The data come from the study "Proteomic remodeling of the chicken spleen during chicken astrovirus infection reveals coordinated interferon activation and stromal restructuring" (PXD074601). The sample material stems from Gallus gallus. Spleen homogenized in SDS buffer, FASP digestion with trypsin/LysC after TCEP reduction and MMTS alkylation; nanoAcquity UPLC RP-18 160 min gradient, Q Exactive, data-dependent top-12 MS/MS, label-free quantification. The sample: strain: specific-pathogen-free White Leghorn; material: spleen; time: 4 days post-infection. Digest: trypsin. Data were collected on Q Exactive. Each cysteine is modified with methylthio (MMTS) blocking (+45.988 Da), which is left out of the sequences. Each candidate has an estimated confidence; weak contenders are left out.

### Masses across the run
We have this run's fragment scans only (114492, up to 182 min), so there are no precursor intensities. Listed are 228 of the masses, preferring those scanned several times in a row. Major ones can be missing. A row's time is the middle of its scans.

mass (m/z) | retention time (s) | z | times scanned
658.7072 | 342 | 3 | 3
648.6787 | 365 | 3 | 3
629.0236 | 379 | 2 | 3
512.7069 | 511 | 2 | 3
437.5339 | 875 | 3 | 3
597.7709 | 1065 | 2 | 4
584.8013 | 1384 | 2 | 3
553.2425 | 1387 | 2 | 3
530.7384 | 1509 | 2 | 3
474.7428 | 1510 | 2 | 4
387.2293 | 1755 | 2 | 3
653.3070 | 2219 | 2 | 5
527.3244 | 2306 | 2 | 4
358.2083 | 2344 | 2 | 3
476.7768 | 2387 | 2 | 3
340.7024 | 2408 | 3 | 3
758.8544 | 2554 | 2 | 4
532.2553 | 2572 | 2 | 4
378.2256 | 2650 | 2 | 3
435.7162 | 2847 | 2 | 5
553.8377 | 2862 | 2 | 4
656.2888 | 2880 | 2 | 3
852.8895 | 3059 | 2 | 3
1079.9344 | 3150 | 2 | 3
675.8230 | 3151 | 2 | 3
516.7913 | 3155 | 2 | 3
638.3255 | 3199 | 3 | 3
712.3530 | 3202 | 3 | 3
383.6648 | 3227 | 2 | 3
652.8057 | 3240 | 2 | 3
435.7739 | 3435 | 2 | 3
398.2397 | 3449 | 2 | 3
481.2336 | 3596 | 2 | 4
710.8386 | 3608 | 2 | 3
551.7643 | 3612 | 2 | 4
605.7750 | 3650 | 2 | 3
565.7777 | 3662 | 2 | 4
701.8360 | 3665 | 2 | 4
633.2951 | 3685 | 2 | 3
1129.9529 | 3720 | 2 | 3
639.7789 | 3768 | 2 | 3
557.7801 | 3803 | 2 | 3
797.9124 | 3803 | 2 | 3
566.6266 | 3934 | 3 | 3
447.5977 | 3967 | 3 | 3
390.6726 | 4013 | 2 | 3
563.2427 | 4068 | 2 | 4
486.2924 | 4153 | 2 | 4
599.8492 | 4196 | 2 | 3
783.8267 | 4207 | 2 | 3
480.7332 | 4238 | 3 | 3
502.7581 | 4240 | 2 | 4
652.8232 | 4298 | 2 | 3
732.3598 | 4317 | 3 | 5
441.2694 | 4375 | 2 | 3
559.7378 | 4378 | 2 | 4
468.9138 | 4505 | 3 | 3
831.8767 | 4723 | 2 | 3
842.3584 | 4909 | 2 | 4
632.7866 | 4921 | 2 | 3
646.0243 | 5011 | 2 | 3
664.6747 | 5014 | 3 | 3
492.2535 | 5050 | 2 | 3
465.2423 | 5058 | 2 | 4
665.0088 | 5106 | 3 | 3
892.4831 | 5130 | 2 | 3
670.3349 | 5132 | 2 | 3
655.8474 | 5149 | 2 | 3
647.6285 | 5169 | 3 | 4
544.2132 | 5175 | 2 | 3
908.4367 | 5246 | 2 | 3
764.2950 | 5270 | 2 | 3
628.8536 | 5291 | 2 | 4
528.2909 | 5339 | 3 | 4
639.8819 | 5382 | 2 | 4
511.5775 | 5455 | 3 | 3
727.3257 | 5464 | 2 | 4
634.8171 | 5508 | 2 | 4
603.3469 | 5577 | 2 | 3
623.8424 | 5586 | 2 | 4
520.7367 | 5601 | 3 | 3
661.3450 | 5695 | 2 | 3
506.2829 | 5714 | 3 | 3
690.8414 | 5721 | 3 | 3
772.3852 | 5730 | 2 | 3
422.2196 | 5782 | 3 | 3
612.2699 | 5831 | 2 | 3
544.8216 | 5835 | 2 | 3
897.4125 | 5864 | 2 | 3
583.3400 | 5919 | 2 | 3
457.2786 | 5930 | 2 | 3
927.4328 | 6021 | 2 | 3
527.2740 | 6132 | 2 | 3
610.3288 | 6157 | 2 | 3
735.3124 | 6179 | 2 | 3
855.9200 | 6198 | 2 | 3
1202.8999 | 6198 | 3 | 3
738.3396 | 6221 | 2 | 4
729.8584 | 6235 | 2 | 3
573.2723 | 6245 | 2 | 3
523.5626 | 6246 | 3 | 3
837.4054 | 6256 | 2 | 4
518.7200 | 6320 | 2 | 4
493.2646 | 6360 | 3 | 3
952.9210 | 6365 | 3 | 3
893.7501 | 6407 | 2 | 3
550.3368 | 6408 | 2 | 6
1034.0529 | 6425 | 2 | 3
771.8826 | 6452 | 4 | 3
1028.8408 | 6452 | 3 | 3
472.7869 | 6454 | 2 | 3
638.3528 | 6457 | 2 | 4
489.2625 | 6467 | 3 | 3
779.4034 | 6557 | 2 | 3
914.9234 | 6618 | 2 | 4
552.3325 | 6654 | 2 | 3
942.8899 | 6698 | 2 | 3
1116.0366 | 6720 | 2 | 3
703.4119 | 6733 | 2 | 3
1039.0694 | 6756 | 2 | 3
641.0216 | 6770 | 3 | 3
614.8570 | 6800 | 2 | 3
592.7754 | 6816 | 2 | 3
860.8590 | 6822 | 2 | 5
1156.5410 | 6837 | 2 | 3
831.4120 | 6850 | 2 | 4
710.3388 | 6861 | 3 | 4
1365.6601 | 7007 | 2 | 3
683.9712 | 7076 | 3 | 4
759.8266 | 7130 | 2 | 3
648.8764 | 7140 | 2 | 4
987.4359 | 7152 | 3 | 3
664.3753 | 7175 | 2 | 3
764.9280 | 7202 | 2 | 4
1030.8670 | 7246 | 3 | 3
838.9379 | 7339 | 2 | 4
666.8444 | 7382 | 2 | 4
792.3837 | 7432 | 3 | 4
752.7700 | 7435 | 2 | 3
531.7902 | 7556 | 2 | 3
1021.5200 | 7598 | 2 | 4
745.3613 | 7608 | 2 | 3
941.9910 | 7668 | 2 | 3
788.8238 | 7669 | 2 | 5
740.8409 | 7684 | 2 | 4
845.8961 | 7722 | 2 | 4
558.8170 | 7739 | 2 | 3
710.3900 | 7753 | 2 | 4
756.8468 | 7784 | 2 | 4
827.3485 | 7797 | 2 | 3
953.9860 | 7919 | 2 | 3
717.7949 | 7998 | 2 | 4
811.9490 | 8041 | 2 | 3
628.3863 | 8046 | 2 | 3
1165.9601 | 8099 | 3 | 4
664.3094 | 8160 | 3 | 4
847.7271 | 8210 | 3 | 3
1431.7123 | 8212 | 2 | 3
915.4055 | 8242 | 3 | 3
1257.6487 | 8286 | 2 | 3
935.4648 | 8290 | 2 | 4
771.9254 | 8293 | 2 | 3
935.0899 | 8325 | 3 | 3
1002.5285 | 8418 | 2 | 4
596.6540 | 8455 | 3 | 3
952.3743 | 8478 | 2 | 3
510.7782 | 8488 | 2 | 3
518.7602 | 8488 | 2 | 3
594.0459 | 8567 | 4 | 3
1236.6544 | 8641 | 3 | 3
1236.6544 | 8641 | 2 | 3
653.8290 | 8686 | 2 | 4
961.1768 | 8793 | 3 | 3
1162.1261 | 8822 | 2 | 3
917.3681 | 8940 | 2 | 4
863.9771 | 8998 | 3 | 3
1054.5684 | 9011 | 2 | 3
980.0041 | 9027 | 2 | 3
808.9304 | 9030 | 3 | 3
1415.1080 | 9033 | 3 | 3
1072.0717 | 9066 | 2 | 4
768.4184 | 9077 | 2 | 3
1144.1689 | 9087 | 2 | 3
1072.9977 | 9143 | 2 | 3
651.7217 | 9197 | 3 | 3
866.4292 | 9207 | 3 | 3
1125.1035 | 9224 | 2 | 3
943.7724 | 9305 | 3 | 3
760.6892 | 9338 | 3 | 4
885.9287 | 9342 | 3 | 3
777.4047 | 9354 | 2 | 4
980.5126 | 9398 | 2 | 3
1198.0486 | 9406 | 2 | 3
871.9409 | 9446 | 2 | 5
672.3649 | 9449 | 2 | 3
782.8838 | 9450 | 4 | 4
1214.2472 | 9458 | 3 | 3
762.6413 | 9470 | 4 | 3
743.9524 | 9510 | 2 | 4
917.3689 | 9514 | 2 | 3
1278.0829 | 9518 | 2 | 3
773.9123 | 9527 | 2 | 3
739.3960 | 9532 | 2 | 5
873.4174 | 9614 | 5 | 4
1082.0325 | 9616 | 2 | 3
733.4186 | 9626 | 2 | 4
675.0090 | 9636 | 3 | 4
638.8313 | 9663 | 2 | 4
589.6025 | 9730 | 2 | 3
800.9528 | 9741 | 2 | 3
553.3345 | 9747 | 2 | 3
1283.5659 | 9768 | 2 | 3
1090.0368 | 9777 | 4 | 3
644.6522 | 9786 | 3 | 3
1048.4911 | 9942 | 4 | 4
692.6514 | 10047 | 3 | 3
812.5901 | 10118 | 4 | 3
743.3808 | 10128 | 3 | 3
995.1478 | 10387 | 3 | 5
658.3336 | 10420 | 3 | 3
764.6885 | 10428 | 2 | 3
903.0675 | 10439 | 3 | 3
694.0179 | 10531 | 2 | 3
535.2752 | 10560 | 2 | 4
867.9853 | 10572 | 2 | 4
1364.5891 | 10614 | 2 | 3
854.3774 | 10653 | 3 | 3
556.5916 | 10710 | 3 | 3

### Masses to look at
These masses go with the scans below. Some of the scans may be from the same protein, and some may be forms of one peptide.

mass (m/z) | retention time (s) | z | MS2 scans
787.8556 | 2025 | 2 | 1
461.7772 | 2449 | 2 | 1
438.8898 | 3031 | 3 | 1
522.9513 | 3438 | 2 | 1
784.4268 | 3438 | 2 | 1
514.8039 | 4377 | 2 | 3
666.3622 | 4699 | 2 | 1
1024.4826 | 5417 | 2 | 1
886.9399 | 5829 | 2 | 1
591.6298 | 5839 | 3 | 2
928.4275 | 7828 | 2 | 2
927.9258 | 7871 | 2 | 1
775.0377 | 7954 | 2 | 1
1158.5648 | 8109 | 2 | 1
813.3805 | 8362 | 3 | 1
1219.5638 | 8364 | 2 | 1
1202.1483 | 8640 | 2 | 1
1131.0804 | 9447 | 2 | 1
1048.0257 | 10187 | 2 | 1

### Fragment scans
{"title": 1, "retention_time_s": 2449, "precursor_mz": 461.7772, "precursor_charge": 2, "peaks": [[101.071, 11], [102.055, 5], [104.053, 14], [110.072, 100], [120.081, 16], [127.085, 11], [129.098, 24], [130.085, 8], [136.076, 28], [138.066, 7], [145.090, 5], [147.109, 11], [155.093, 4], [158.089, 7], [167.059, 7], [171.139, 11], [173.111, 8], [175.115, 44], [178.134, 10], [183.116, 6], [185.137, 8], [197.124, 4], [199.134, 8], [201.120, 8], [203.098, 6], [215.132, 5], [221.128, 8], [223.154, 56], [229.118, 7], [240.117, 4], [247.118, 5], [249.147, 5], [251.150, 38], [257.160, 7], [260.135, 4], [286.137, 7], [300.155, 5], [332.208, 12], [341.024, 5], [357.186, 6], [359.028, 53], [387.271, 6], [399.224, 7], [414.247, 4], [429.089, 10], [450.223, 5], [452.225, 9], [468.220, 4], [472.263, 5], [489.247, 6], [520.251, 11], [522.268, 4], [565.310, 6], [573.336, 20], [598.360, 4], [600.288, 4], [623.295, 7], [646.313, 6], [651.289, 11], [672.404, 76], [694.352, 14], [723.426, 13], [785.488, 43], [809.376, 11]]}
Fragment annotation: 102.055 is imm E; 110.072 is imm H; 223.154 is a2; 251.150 is b2; 257.160 is y2-17; 286.137 is internal VGE; 300.155 is internal GEI; 332.208 is b3-18; 387.271 is y3; 399.224 is internal LVGE; 573.336 is y5; 672.404 is y6; 785.488 is y7
Assignment: HLVGEIVR, very high

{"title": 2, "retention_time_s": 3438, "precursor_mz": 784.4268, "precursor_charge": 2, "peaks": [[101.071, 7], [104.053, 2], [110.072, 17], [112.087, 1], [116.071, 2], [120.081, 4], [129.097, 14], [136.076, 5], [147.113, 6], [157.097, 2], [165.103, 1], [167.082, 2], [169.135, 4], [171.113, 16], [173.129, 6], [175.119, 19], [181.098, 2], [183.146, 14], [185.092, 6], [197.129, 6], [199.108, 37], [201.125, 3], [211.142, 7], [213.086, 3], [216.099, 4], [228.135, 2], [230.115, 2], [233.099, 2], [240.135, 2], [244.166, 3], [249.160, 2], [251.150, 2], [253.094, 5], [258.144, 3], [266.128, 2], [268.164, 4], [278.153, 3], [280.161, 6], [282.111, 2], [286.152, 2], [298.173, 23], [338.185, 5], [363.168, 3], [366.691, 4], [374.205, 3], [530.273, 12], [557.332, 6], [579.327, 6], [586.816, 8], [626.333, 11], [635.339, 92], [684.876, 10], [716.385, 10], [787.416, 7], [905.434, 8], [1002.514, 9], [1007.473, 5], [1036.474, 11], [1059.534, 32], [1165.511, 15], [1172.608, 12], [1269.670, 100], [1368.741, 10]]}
Fragment annotation: 101.071 is imm Q; 110.072 is imm H; 112.087 is imm R-17; 136.076 is imm Y; 169.135 is internal PV-28; 171.113 is a2; 175.119 is y1; 181.098 is b2-18; 197.129 is internal PV; 199.108 is b2; 216.099 is internal SQ; 240.135 is internal LGS-18; 258.144 is internal LGS; 268.164 is internal PLG; 298.173 is b3; 338.185 is y2; 530.273 is y9^2+; 579.327 is y4; 586.816 is y10^2+; 626.333 is y11-18^2+; 635.339 is y11^2+; 684.876 is y12^2+; 716.385 is y5; 787.416 is y6; 1002.514 is y8; 1059.534 is y9; 1172.608 is y10; 1269.670 is y11; 1368.741 is y12
Assignment: TPVPLGSQAHQIYR with an M+1 precursor, very high

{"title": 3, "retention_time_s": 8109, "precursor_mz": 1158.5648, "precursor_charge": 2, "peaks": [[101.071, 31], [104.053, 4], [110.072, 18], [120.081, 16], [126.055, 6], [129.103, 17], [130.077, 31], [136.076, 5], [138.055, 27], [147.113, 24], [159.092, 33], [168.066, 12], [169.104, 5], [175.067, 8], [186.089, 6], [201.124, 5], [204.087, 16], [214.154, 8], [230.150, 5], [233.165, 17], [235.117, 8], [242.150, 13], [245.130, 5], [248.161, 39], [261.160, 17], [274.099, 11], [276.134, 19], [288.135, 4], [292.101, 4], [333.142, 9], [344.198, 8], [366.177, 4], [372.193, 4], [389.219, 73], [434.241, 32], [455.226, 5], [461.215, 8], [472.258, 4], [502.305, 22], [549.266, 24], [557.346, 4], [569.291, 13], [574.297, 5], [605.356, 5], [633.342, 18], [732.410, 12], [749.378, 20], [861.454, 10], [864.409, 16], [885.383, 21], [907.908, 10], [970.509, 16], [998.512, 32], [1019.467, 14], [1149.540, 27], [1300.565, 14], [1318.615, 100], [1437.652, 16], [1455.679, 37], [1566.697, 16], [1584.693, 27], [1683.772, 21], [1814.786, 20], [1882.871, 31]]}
Fragment annotation: 101.071 is imm Q; 104.053 is imm M; 110.072 is imm H; 120.081 is imm F; 129.103 is y1-18; 147.113 is y1; 159.092 is imm W; 201.124 is internal TV; 214.154 is internal QL-28; 230.150 is y2-18; 233.165 is a2; 235.117 is internal HP; 242.150 is internal QL; 245.130 is internal LM; 248.161 is y2; 261.160 is b2; 276.134 is internal FQ; 288.135 is internal WT; 344.198 is internal LMV; 366.177 is internal VEH; 372.193 is b3-17; 389.219 is b3; 434.241 is y3; 472.258 is internal QLMV; 502.305 is b4; 549.266 is y4; 633.342 is b5; 732.410 is b6; 749.378 is y6; 861.454 is b7; 864.409 is y7; 907.908 is y15^2+; 998.512 is b8; 1019.467 is y17-18^2+; 1149.540 is p-18^2+; 1318.615 is y11; 1437.652 is y12-18; 1455.679 is y12; 1566.697 is y13-18; 1584.693 is y13; 1683.772 is y14; 1882.871 is b16
Assignment: LFQLMVEHPLEDDTVDWTK, very high

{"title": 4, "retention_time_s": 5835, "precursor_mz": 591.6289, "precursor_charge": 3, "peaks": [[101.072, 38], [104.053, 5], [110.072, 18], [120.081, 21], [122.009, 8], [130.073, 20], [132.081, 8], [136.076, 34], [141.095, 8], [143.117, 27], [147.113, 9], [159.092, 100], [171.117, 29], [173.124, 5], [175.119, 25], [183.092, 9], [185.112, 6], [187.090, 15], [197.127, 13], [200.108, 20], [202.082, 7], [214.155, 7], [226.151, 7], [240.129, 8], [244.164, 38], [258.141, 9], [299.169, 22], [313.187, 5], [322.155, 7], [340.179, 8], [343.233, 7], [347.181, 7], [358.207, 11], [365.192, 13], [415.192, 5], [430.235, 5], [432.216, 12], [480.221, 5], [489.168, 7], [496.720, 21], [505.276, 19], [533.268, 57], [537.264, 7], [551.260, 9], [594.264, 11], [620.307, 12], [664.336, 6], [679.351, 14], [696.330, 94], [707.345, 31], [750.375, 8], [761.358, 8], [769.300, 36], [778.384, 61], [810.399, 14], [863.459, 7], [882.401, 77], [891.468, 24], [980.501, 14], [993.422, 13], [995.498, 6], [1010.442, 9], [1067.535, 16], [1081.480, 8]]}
Fragment annotation: 101.072 is imm Q; 110.072 is imm H; 136.076 is imm Y; 159.092 is imm W; 175.119 is y1; 347.181 is b3-18; 365.192 is b3; 415.192 is y3-17; 432.216 is y3; 533.268 is y4; 594.264 is b6; 679.351 is a7; 696.330 is y5; 707.345 is b7; 761.358 is b8-17; 778.384 is b8; 882.401 is y6; 891.468 is b9; 995.498 is y7
Assignment: NLHGDGLALWYTQER, very high
Looks chimeric with: VAQLCDFNPK, 2+, precursor 590.78. Ions: 147.113 is y1; 244.164 is y2; 299.169 is b3; 358.207 is y3; 505.276 is y4; 620.307 is y5; 769.300 is y6; 1010.442 is y8; 1081.480 is y9

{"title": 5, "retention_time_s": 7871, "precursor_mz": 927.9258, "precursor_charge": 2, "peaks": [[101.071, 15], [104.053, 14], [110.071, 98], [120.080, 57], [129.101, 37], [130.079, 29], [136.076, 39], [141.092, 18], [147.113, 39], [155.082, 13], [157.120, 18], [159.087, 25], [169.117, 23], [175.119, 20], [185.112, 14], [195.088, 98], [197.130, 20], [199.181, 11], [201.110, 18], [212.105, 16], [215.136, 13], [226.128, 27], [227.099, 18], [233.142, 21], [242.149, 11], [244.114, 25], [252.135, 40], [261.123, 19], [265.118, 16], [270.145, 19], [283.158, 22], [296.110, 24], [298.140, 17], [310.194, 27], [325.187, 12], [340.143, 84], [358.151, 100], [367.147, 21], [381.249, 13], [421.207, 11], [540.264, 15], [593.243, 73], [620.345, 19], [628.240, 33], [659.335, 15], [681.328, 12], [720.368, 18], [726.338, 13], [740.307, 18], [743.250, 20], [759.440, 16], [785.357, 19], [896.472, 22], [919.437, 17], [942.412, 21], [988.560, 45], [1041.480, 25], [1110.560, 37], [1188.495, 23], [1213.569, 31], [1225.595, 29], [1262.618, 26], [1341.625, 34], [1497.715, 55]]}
Fragment annotation: 110.071 is imm H; 120.080 is imm F; 129.101 is y1-18; 136.076 is imm Y; 147.113 is y1; 195.088 is b2; 197.130 is internal PV; 261.123 is internal YP; 296.110 is y2; 298.140 is internal PEA; 340.143 is b3-18; 358.151 is b3; 367.147 is y3; 381.249 is internal PVIA; 593.243 is y5; 740.307 is y6; 1262.618 is b11; 1497.715 is y13
Assignment: HGYPVIAYDVFPEACK, high

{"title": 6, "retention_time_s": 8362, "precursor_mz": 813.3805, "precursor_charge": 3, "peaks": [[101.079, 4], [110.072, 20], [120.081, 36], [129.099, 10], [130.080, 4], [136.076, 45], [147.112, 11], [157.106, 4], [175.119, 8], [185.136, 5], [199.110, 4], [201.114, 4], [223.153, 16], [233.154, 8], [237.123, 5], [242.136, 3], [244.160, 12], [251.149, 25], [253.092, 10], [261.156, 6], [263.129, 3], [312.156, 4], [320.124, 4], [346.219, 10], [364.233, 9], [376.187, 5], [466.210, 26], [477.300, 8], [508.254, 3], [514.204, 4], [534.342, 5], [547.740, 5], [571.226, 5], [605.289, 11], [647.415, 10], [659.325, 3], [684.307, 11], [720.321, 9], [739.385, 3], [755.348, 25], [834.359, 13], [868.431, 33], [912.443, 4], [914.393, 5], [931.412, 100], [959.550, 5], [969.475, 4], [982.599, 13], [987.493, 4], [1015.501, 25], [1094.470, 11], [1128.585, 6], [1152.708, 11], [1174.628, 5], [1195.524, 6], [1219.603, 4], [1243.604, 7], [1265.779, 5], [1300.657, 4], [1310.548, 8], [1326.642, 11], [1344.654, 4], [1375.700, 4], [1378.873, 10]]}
Fragment annotation: 110.072 is imm H; 120.081 is imm F; 136.076 is imm Y; 175.119 is y1; 376.187 is internal FLD; 466.210 is y8^2+; 508.254 is b9^2+; 514.204 is b4; 547.740 is y9^2+; 571.226 is b5; 605.289 is y5; 684.307 is b6; 720.321 is y6; 755.348 is b7; 834.359 is y7; 868.431 is b8; 914.393 is y8-17; 931.412 is y8; 1015.501 is b9; 1094.470 is y9; 1128.585 is b10; 1195.524 is y10; 1243.604 is b11; 1310.548 is y11; 1326.642 is b12-18; 1344.654 is b12
Assignment: DNFHGLAIFLDTYPNDEATER, very high

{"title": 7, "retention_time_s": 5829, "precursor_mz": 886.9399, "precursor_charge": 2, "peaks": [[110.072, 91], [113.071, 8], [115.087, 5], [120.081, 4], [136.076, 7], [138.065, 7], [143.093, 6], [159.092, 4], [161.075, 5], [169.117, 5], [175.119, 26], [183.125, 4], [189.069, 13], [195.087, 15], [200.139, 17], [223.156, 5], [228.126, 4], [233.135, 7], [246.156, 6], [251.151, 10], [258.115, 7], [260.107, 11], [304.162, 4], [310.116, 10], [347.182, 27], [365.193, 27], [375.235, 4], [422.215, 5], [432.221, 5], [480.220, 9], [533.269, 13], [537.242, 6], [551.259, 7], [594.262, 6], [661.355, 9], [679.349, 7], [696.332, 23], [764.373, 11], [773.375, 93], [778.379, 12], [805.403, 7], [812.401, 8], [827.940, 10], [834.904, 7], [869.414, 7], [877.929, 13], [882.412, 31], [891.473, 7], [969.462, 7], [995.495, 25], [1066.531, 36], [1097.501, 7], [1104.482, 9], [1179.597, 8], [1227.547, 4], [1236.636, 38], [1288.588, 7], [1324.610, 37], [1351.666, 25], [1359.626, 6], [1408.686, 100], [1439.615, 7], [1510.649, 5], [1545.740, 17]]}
Same neutral mass as scan 4, in a different charge state and at about the same time. Shared peaks include scan 4's b8, b9, y1, y3, y4, y5, y6 and y7.
Fragment annotation: 110.072 is imm H; 136.076 is imm Y; 159.092 is imm W; 175.119 is y1; 195.087 is internal HG; 200.139 is a2; 223.156 is internal LH-28; 251.151 is internal LH; 304.162 is y2; 310.116 is internal HGD; 347.182 is b3-18; 365.193 is b3; 422.215 is b4; 432.221 is y3; 533.269 is y4; 537.242 is b5; 594.262 is b6; 696.332 is y5; 764.373 is y13-18^2+; 773.375 is y13^2+; 778.379 is b8; 877.929 is p-18^2+; 882.412 is y6; 891.473 is b9; 995.495 is y7; 1066.531 is y8; 1236.636 is y10; 1351.666 is y11; 1408.686 is y12; 1545.740 is y13
Assignment: NLHGDGLALWYTQER, very high

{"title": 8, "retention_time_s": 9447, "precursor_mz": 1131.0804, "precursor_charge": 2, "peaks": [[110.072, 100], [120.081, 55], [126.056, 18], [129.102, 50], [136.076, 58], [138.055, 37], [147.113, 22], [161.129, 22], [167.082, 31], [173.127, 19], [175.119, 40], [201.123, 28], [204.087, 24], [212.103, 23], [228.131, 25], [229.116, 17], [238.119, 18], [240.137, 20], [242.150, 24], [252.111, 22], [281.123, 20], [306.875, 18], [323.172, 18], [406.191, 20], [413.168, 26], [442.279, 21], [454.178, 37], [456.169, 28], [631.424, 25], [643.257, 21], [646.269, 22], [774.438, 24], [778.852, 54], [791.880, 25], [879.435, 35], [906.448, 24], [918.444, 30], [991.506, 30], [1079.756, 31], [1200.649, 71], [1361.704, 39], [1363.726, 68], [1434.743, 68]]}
Fragment annotation: no ion series assigned
Assignment: unknown

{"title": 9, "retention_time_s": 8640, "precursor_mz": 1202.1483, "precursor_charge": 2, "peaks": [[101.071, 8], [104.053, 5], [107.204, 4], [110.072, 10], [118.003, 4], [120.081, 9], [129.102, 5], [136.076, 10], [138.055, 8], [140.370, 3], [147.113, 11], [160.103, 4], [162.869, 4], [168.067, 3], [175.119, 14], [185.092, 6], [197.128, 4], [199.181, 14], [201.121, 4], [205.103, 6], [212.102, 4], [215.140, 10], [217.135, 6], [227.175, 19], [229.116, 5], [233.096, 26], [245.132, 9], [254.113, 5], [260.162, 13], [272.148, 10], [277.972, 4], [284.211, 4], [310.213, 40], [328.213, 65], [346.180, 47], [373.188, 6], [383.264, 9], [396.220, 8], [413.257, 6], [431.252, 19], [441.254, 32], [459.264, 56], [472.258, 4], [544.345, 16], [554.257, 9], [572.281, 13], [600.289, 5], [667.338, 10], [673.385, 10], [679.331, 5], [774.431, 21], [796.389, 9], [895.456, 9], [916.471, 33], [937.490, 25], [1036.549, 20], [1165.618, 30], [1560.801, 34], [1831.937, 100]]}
Fragment annotation: no ion series assigned
Assignment: unassigned

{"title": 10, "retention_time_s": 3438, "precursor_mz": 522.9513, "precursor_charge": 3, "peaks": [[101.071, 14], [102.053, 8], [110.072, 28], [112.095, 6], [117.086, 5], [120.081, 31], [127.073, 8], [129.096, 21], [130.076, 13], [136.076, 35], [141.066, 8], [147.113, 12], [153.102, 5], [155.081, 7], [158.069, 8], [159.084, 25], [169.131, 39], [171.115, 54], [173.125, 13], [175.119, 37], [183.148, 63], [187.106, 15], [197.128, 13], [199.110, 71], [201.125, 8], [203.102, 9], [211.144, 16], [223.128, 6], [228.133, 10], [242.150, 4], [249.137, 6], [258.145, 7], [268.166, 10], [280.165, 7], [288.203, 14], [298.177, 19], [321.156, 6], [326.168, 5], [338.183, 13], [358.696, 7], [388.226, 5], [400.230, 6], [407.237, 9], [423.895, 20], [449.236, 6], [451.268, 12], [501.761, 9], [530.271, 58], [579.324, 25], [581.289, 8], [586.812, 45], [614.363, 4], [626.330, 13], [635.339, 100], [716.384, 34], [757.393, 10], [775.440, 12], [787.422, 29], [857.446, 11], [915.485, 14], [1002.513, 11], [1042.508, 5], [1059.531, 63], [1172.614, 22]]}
Fragment annotation: 101.071 is imm Q; 110.072 is imm H; 136.076 is imm Y; 171.115 is a2; 175.119 is y1; 183.148 is internal PL-28; 197.128 is internal PV; 199.110 is b2; 211.144 is internal PL; 242.150 is internal QI; 258.145 is internal LGS; 268.166 is internal PLG; 280.165 is b3-18; 298.177 is b3; 321.156 is y2-17; 338.183 is y2; 358.696 is y5^2+; 423.895 is y11^3+; 451.268 is y3; 501.761 is y8^2+; 530.271 is y9^2+; 579.324 is y4; 586.812 is y10^2+; 626.330 is y11-18^2+; 635.339 is y11^2+; 716.384 is y5; 787.422 is y6; 915.485 is y7; 1002.513 is y8; 1042.508 is y9-17; 1059.531 is y9; 1172.614 is y10
Assignment: TPVPLGSQAHQIYR, very high

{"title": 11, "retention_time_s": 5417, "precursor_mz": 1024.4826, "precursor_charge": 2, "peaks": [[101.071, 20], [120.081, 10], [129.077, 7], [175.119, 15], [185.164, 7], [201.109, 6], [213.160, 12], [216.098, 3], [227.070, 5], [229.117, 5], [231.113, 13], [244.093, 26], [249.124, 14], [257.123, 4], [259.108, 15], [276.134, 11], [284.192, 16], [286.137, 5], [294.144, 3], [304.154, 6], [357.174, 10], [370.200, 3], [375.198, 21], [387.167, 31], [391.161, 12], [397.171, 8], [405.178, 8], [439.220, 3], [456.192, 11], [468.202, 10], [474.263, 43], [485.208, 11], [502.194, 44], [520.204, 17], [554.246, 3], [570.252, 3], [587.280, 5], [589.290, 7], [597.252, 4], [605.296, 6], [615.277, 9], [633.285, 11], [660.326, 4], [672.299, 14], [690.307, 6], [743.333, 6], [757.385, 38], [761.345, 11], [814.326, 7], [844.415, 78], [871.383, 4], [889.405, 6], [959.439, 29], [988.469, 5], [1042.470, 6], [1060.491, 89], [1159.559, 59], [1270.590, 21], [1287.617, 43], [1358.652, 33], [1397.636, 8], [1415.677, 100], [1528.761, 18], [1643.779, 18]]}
Fragment annotation: 101.071 is imm Q; 120.081 is imm F; 175.119 is y1; 216.098 is internal QD-28; 229.117 is internal DL; 244.093 is internal QD; 249.124 is a2; 257.123 is internal GAQ; 259.108 is b2-18; 276.134 is internal FQ; 357.174 is internal QDL; 375.198 is y3; 387.167 is b3-18; 391.161 is internal FQD; 405.178 is b3; 474.263 is y4; 502.194 is b4-18; 520.204 is b4; 589.290 is y5; 605.296 is a5; 615.277 is b5-18; 633.285 is b5; 660.326 is y6; 672.299 is b6-18; 690.307 is b6; 743.333 is b7-18; 757.385 is y7; 761.345 is b7; 844.415 is y8; 889.405 is b8; 959.439 is y9; 988.469 is b9; 1042.470 is y10-18; 1060.491 is y10; 1159.559 is y11; 1270.590 is y12-17; 1287.617 is y12; 1358.652 is y13; 1415.677 is y14; 1528.761 is y15; 1643.779 is y16
Assignment: EFQDLGAQVTDSPADVAER, very high

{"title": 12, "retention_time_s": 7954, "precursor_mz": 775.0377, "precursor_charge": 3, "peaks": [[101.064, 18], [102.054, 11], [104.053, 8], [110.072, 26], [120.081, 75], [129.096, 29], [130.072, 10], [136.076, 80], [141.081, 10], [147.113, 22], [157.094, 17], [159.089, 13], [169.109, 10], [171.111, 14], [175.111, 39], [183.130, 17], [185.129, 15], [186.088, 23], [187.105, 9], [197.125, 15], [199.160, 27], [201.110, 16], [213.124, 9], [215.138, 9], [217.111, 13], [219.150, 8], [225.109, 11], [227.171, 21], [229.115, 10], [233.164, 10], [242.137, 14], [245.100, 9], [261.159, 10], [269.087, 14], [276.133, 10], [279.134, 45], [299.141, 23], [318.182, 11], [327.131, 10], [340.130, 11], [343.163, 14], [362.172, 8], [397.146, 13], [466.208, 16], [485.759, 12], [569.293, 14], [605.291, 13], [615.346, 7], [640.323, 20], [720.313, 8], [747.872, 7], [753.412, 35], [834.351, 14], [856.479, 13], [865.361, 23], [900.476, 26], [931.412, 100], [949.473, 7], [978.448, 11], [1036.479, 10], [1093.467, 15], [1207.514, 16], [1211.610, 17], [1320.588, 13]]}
Against scan 6, this peptide measures about 115.03 Da lighter. The peaks in common include scan 6's y5, y6, y7, y8 and y8^2+. Shifted by that mass: that scan's b7 to 640.323 (b6 here), b8 to 753.412 (b7 here), b9 to 900.476 (b8 here).
Fragment annotation: 102.054 is imm E; 110.072 is imm H; 120.081 is imm F; 136.076 is imm Y; 327.131 is internal PND; 362.172 is internal TYP; 466.208 is y8^2+; 569.293 is b5; 605.291 is y5; 640.323 is b6; 720.313 is y6; 753.412 is b7; 834.351 is y7; 900.476 is b8; 931.412 is y8; 1211.610 is b11-18
Assignment: NFHGLAIFLDTYPNDEATER, high

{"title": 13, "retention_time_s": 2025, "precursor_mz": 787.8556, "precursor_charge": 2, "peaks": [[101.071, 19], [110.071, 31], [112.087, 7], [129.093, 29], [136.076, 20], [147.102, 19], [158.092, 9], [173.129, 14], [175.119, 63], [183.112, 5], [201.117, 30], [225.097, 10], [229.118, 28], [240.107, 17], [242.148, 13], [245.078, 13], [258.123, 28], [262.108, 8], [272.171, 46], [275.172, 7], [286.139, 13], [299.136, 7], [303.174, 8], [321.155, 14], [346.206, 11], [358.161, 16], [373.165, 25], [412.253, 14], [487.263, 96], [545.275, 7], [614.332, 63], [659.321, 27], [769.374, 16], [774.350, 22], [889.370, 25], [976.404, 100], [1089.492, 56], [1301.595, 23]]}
Fragment annotation: 101.071 is imm Q; 112.087 is imm R-17; 158.092 is y1-17; 175.119 is y1; 229.118 is b2; 303.174 is y2; 358.161 is b3; 545.275 is y4; 659.321 is y5; 774.350 is y6; 889.370 is y7; 976.404 is y8; 1089.492 is y9
Assignment: IDEQLSDDNQNQR, very high

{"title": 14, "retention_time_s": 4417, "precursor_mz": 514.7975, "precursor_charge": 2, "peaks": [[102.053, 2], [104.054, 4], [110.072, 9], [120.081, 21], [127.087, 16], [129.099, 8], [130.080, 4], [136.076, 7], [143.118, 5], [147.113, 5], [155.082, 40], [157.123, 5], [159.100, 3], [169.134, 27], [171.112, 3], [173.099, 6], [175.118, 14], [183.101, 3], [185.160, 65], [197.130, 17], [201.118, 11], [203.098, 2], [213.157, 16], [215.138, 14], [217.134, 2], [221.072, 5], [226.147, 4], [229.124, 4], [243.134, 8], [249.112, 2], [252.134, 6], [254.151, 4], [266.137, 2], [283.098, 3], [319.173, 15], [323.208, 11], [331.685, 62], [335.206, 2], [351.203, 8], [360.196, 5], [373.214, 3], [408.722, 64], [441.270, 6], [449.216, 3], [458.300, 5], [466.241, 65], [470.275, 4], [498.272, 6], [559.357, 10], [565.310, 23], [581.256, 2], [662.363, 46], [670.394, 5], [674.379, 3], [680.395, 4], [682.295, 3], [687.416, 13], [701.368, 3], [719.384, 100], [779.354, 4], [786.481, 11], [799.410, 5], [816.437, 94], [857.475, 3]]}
Fragment annotation: 120.081 is imm F; 127.087 is internal PG-28; 155.082 is internal PG; 169.134 is internal VP-28; 175.118 is y1; 197.130 is internal VP; 252.134 is internal PGP; 254.151 is internal VPG; 319.173 is y3; 331.685 is y6^2+; 351.203 is internal VPGP; 360.196 is y7^2+; 408.722 is y8^2+; 449.216 is y4-17; 466.241 is y4; 498.272 is internal PGPVF; 565.310 is y5; 662.363 is y6; 701.368 is y7-18; 719.384 is y7; 799.410 is y8-17; 816.437 is y8
Assignment: LVPGPVFGSR, very high

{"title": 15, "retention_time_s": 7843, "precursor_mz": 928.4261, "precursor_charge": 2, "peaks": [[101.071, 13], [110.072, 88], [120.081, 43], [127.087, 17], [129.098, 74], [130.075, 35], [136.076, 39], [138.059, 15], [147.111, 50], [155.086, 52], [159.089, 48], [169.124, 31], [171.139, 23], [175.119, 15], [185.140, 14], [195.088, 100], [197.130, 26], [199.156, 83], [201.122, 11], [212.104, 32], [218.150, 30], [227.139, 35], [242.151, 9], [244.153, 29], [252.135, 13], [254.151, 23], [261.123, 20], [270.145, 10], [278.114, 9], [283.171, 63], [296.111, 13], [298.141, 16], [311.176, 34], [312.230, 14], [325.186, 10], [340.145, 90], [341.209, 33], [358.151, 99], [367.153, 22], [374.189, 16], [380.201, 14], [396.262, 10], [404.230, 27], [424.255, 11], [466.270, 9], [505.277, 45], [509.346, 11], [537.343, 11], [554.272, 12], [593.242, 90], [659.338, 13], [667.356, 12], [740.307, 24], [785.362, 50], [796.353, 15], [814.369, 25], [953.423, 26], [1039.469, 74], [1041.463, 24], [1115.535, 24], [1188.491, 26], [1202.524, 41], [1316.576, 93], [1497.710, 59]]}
Fragment annotation: 110.072 is imm H; 120.081 is imm F; 136.076 is imm Y; 147.111 is y1; 195.088 is b2; 296.111 is y2; 298.141 is internal PEA; 340.145 is b3-18; 358.151 is b3; 367.153 is y3; 554.272 is b5; 593.242 is y5; 659.338 is internal PVIAYD; 667.356 is b6; 740.307 is y6; 1115.535 is b10; 1188.491 is y10; 1497.710 is y13
Assignment: HGYPVIAYDVFPEACK with an M+1 precursor, high

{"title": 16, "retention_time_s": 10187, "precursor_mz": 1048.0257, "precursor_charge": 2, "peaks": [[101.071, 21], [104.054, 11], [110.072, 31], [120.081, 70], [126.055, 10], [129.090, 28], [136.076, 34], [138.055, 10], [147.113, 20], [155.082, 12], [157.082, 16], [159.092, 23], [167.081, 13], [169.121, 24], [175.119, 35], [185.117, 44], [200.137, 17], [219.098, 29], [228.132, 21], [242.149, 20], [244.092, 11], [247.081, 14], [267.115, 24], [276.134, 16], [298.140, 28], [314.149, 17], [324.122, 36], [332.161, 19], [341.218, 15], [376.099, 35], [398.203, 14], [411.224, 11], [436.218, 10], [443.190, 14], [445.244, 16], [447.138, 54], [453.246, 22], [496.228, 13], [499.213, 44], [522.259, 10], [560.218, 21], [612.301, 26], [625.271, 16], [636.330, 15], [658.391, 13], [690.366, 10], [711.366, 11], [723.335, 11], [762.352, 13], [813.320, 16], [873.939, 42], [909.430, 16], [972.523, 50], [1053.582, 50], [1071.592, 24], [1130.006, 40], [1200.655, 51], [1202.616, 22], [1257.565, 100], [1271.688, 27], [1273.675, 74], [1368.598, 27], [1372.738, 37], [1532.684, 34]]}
Fragment annotation: 101.071 is imm Q; 104.054 is imm M; 136.076 is imm Y; 159.092 is imm W; 175.119 is y1; 267.115 is a2; 658.391 is y6; 972.523 is y8; 1053.582 is y9-18; 1071.592 is y9; 1202.616 is y10; 1273.675 is y11; 1372.738 is y12
Assignment: YMSSGPVVAMVWQGLDVVR with an M+1 precursor, high

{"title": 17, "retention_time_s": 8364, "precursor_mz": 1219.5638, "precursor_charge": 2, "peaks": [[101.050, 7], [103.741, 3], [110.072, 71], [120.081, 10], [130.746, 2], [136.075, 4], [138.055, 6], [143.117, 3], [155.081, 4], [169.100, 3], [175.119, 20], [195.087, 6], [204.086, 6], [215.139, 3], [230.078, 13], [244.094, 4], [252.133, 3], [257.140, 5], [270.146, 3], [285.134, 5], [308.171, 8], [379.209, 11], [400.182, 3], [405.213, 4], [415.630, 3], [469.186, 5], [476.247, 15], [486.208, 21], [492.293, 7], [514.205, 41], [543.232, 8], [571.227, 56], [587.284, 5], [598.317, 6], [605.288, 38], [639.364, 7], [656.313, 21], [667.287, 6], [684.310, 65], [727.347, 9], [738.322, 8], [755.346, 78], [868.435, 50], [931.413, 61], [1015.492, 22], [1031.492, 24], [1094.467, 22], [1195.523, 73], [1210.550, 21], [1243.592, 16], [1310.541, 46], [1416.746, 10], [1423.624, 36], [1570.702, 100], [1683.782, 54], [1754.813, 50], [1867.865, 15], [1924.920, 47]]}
The same neutral mass as scan 6, in a different charge state and at about the same time. Shared peaks include that scan's b9, b11, y1, y5, y8, y9, y10 and y11.
Fragment annotation: 110.072 is imm H; 120.081 is imm F; 136.075 is imm Y; 175.119 is y1; 195.087 is internal HG; 230.078 is b2; 257.140 is internal FH-28; 285.134 is internal FH; 308.171 is internal HGL; 379.209 is internal HGLA; 405.213 is y3; 476.247 is y4; 486.208 is a4; 514.205 is b4; 543.232 is a5; 571.227 is b5; 587.284 is y5-18; 605.288 is y5; 656.313 is a6; 667.287 is b6-17; 684.310 is b6; 727.347 is a7; 738.322 is b7-17; 755.346 is b7; 868.435 is b8; 931.413 is y8; 1015.492 is b9; 1031.492 is y18^2+; 1094.467 is y9; 1195.523 is y10; 1210.550 is p-18^2+; 1243.592 is b11; 1310.541 is y11; 1423.624 is y12; 1570.702 is y13; 1683.782 is y14; 1754.813 is y15; 1924.920 is y17
Assignment: DNFHGLAIFLDTYPNDEATER, very high

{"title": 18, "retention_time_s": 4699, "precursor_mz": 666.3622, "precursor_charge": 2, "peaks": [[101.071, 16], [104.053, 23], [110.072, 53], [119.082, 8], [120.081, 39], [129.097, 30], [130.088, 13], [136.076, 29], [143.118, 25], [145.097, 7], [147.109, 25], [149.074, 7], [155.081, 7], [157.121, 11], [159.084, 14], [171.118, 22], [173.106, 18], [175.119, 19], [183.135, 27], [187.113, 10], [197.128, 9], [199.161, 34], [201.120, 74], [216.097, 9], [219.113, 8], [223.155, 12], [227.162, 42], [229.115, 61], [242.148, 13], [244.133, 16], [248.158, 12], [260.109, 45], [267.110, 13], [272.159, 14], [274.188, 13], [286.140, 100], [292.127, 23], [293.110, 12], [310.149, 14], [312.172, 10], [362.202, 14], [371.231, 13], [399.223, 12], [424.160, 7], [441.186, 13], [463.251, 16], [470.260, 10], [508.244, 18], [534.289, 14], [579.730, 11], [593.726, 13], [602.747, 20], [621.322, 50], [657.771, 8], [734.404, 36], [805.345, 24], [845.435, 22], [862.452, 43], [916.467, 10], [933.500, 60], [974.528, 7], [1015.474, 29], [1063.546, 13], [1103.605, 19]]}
Fragment annotation: 101.071 is imm Q; 130.088 is y1-17; 201.120 is a2; 229.115 is b2; 242.148 is internal GLA; 248.158 is y2; 272.159 is internal ISA; 286.140 is b3; 362.202 is y3; 371.231 is a4; 399.223 is b4; 463.251 is y4; 470.260 is b5; 534.289 is y5; 621.322 is y6; 734.404 is y7; 845.435 is y8-17; 916.467 is y9-17; 933.500 is y9; 1103.605 is y11
Assignment: DLGLAQISATNTK, very high

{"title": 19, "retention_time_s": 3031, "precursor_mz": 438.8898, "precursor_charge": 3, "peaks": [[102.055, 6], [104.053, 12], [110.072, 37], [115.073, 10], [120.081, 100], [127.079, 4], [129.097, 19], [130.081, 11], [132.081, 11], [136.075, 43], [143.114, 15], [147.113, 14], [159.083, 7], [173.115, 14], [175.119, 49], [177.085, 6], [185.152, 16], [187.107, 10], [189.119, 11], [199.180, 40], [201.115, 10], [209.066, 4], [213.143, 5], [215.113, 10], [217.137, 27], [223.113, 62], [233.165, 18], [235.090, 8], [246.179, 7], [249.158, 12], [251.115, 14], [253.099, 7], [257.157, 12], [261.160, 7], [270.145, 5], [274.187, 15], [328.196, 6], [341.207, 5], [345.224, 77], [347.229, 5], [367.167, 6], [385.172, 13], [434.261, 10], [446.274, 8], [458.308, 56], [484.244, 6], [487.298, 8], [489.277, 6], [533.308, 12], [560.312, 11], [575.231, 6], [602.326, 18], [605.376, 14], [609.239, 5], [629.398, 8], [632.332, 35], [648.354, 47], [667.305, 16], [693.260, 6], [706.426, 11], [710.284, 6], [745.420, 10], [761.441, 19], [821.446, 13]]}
Fragment annotation: 110.072 is imm H; 120.081 is imm F; 173.115 is y3^2+; 175.119 is y1; 215.113 is a2; 274.187 is y2; 328.196 is y3-17; 345.224 is y3; 458.308 is y4; 605.376 is y5; 609.239 is b5; 693.260 is b6-17; 706.426 is y6; 710.284 is b6; 821.446 is y7
Assignment: NQNHDTFLAVR, very high
Looks chimeric with: IIDVSTVK, 2+, precursor 437.77. Ions: 147.113 is y1; 347.229 is y3; 434.261 is y4; 648.354 is y6; 761.441 is y7

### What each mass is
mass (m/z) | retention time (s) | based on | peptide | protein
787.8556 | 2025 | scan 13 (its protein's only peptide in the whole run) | IDEQLSDDNQNQR | KANK4 (rests on one peptide)
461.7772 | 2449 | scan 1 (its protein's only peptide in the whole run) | HLVGEIVR | NME3 (rests on one peptide)
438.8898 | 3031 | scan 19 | NQNHDTFLAVR | LMAN2
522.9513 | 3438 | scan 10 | TPVPLGSQAHQIYR | HIBADH
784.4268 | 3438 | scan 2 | TPVPLGSQAHQIYR with an M+1 precursor | HIBADH
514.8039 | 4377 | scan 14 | LVPGPVFGSR | LMAN2
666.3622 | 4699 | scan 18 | DLGLAQISATNTK | HIBADH
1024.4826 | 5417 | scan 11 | EFQDLGAQVTDSPADVAER | HIBADH
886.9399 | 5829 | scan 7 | NLHGDGLALWYTQER | LMAN2
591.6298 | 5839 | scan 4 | NLHGDGLALWYTQER | LMAN2
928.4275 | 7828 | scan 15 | HGYPVIAYDVFPEACK with an M+1 precursor | HIBADH
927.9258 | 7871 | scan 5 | HGYPVIAYDVFPEACK | HIBADH
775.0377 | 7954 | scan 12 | NFHGLAIFLDTYPNDEATER | LMAN2
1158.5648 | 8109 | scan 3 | LFQLMVEHPLEDDTVDWTK | LMAN2
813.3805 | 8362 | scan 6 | DNFHGLAIFLDTYPNDEATER | LMAN2
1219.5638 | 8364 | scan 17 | DNFHGLAIFLDTYPNDEATER | LMAN2
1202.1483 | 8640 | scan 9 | unlabelled | -
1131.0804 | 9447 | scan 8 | unlabelled | -
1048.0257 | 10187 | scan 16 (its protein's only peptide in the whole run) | YMSSGPVVAMVWQGLDVVR with an M+1 precursor | NME3 (rests on one peptide)

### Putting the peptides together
- Scans 1 and 16: 2 peptides of Nucleoside diphosphate kinase (NME3, A0A8V0Z6S4). These scans cover residues 50-57 and 98-116 of its 183 residues.
- Scans 2, 5, 10, 11, 15 and 18: 4 peptides of 3-hydroxyisobutyrate dehydrogenase (HIBADH, A0A1D5PH80). These scans cover residues 58-92 and 282-308 of its 335 residues.
- Scans 3, 4, 6, 7, 12, 14, 17 and 19: 6 peptides of Lectin, mannose binding 2 (LMAN2, A0A8V0Y7G8). These scans cover residues 108-153, 189-199 and 254-272 of its 327 residues.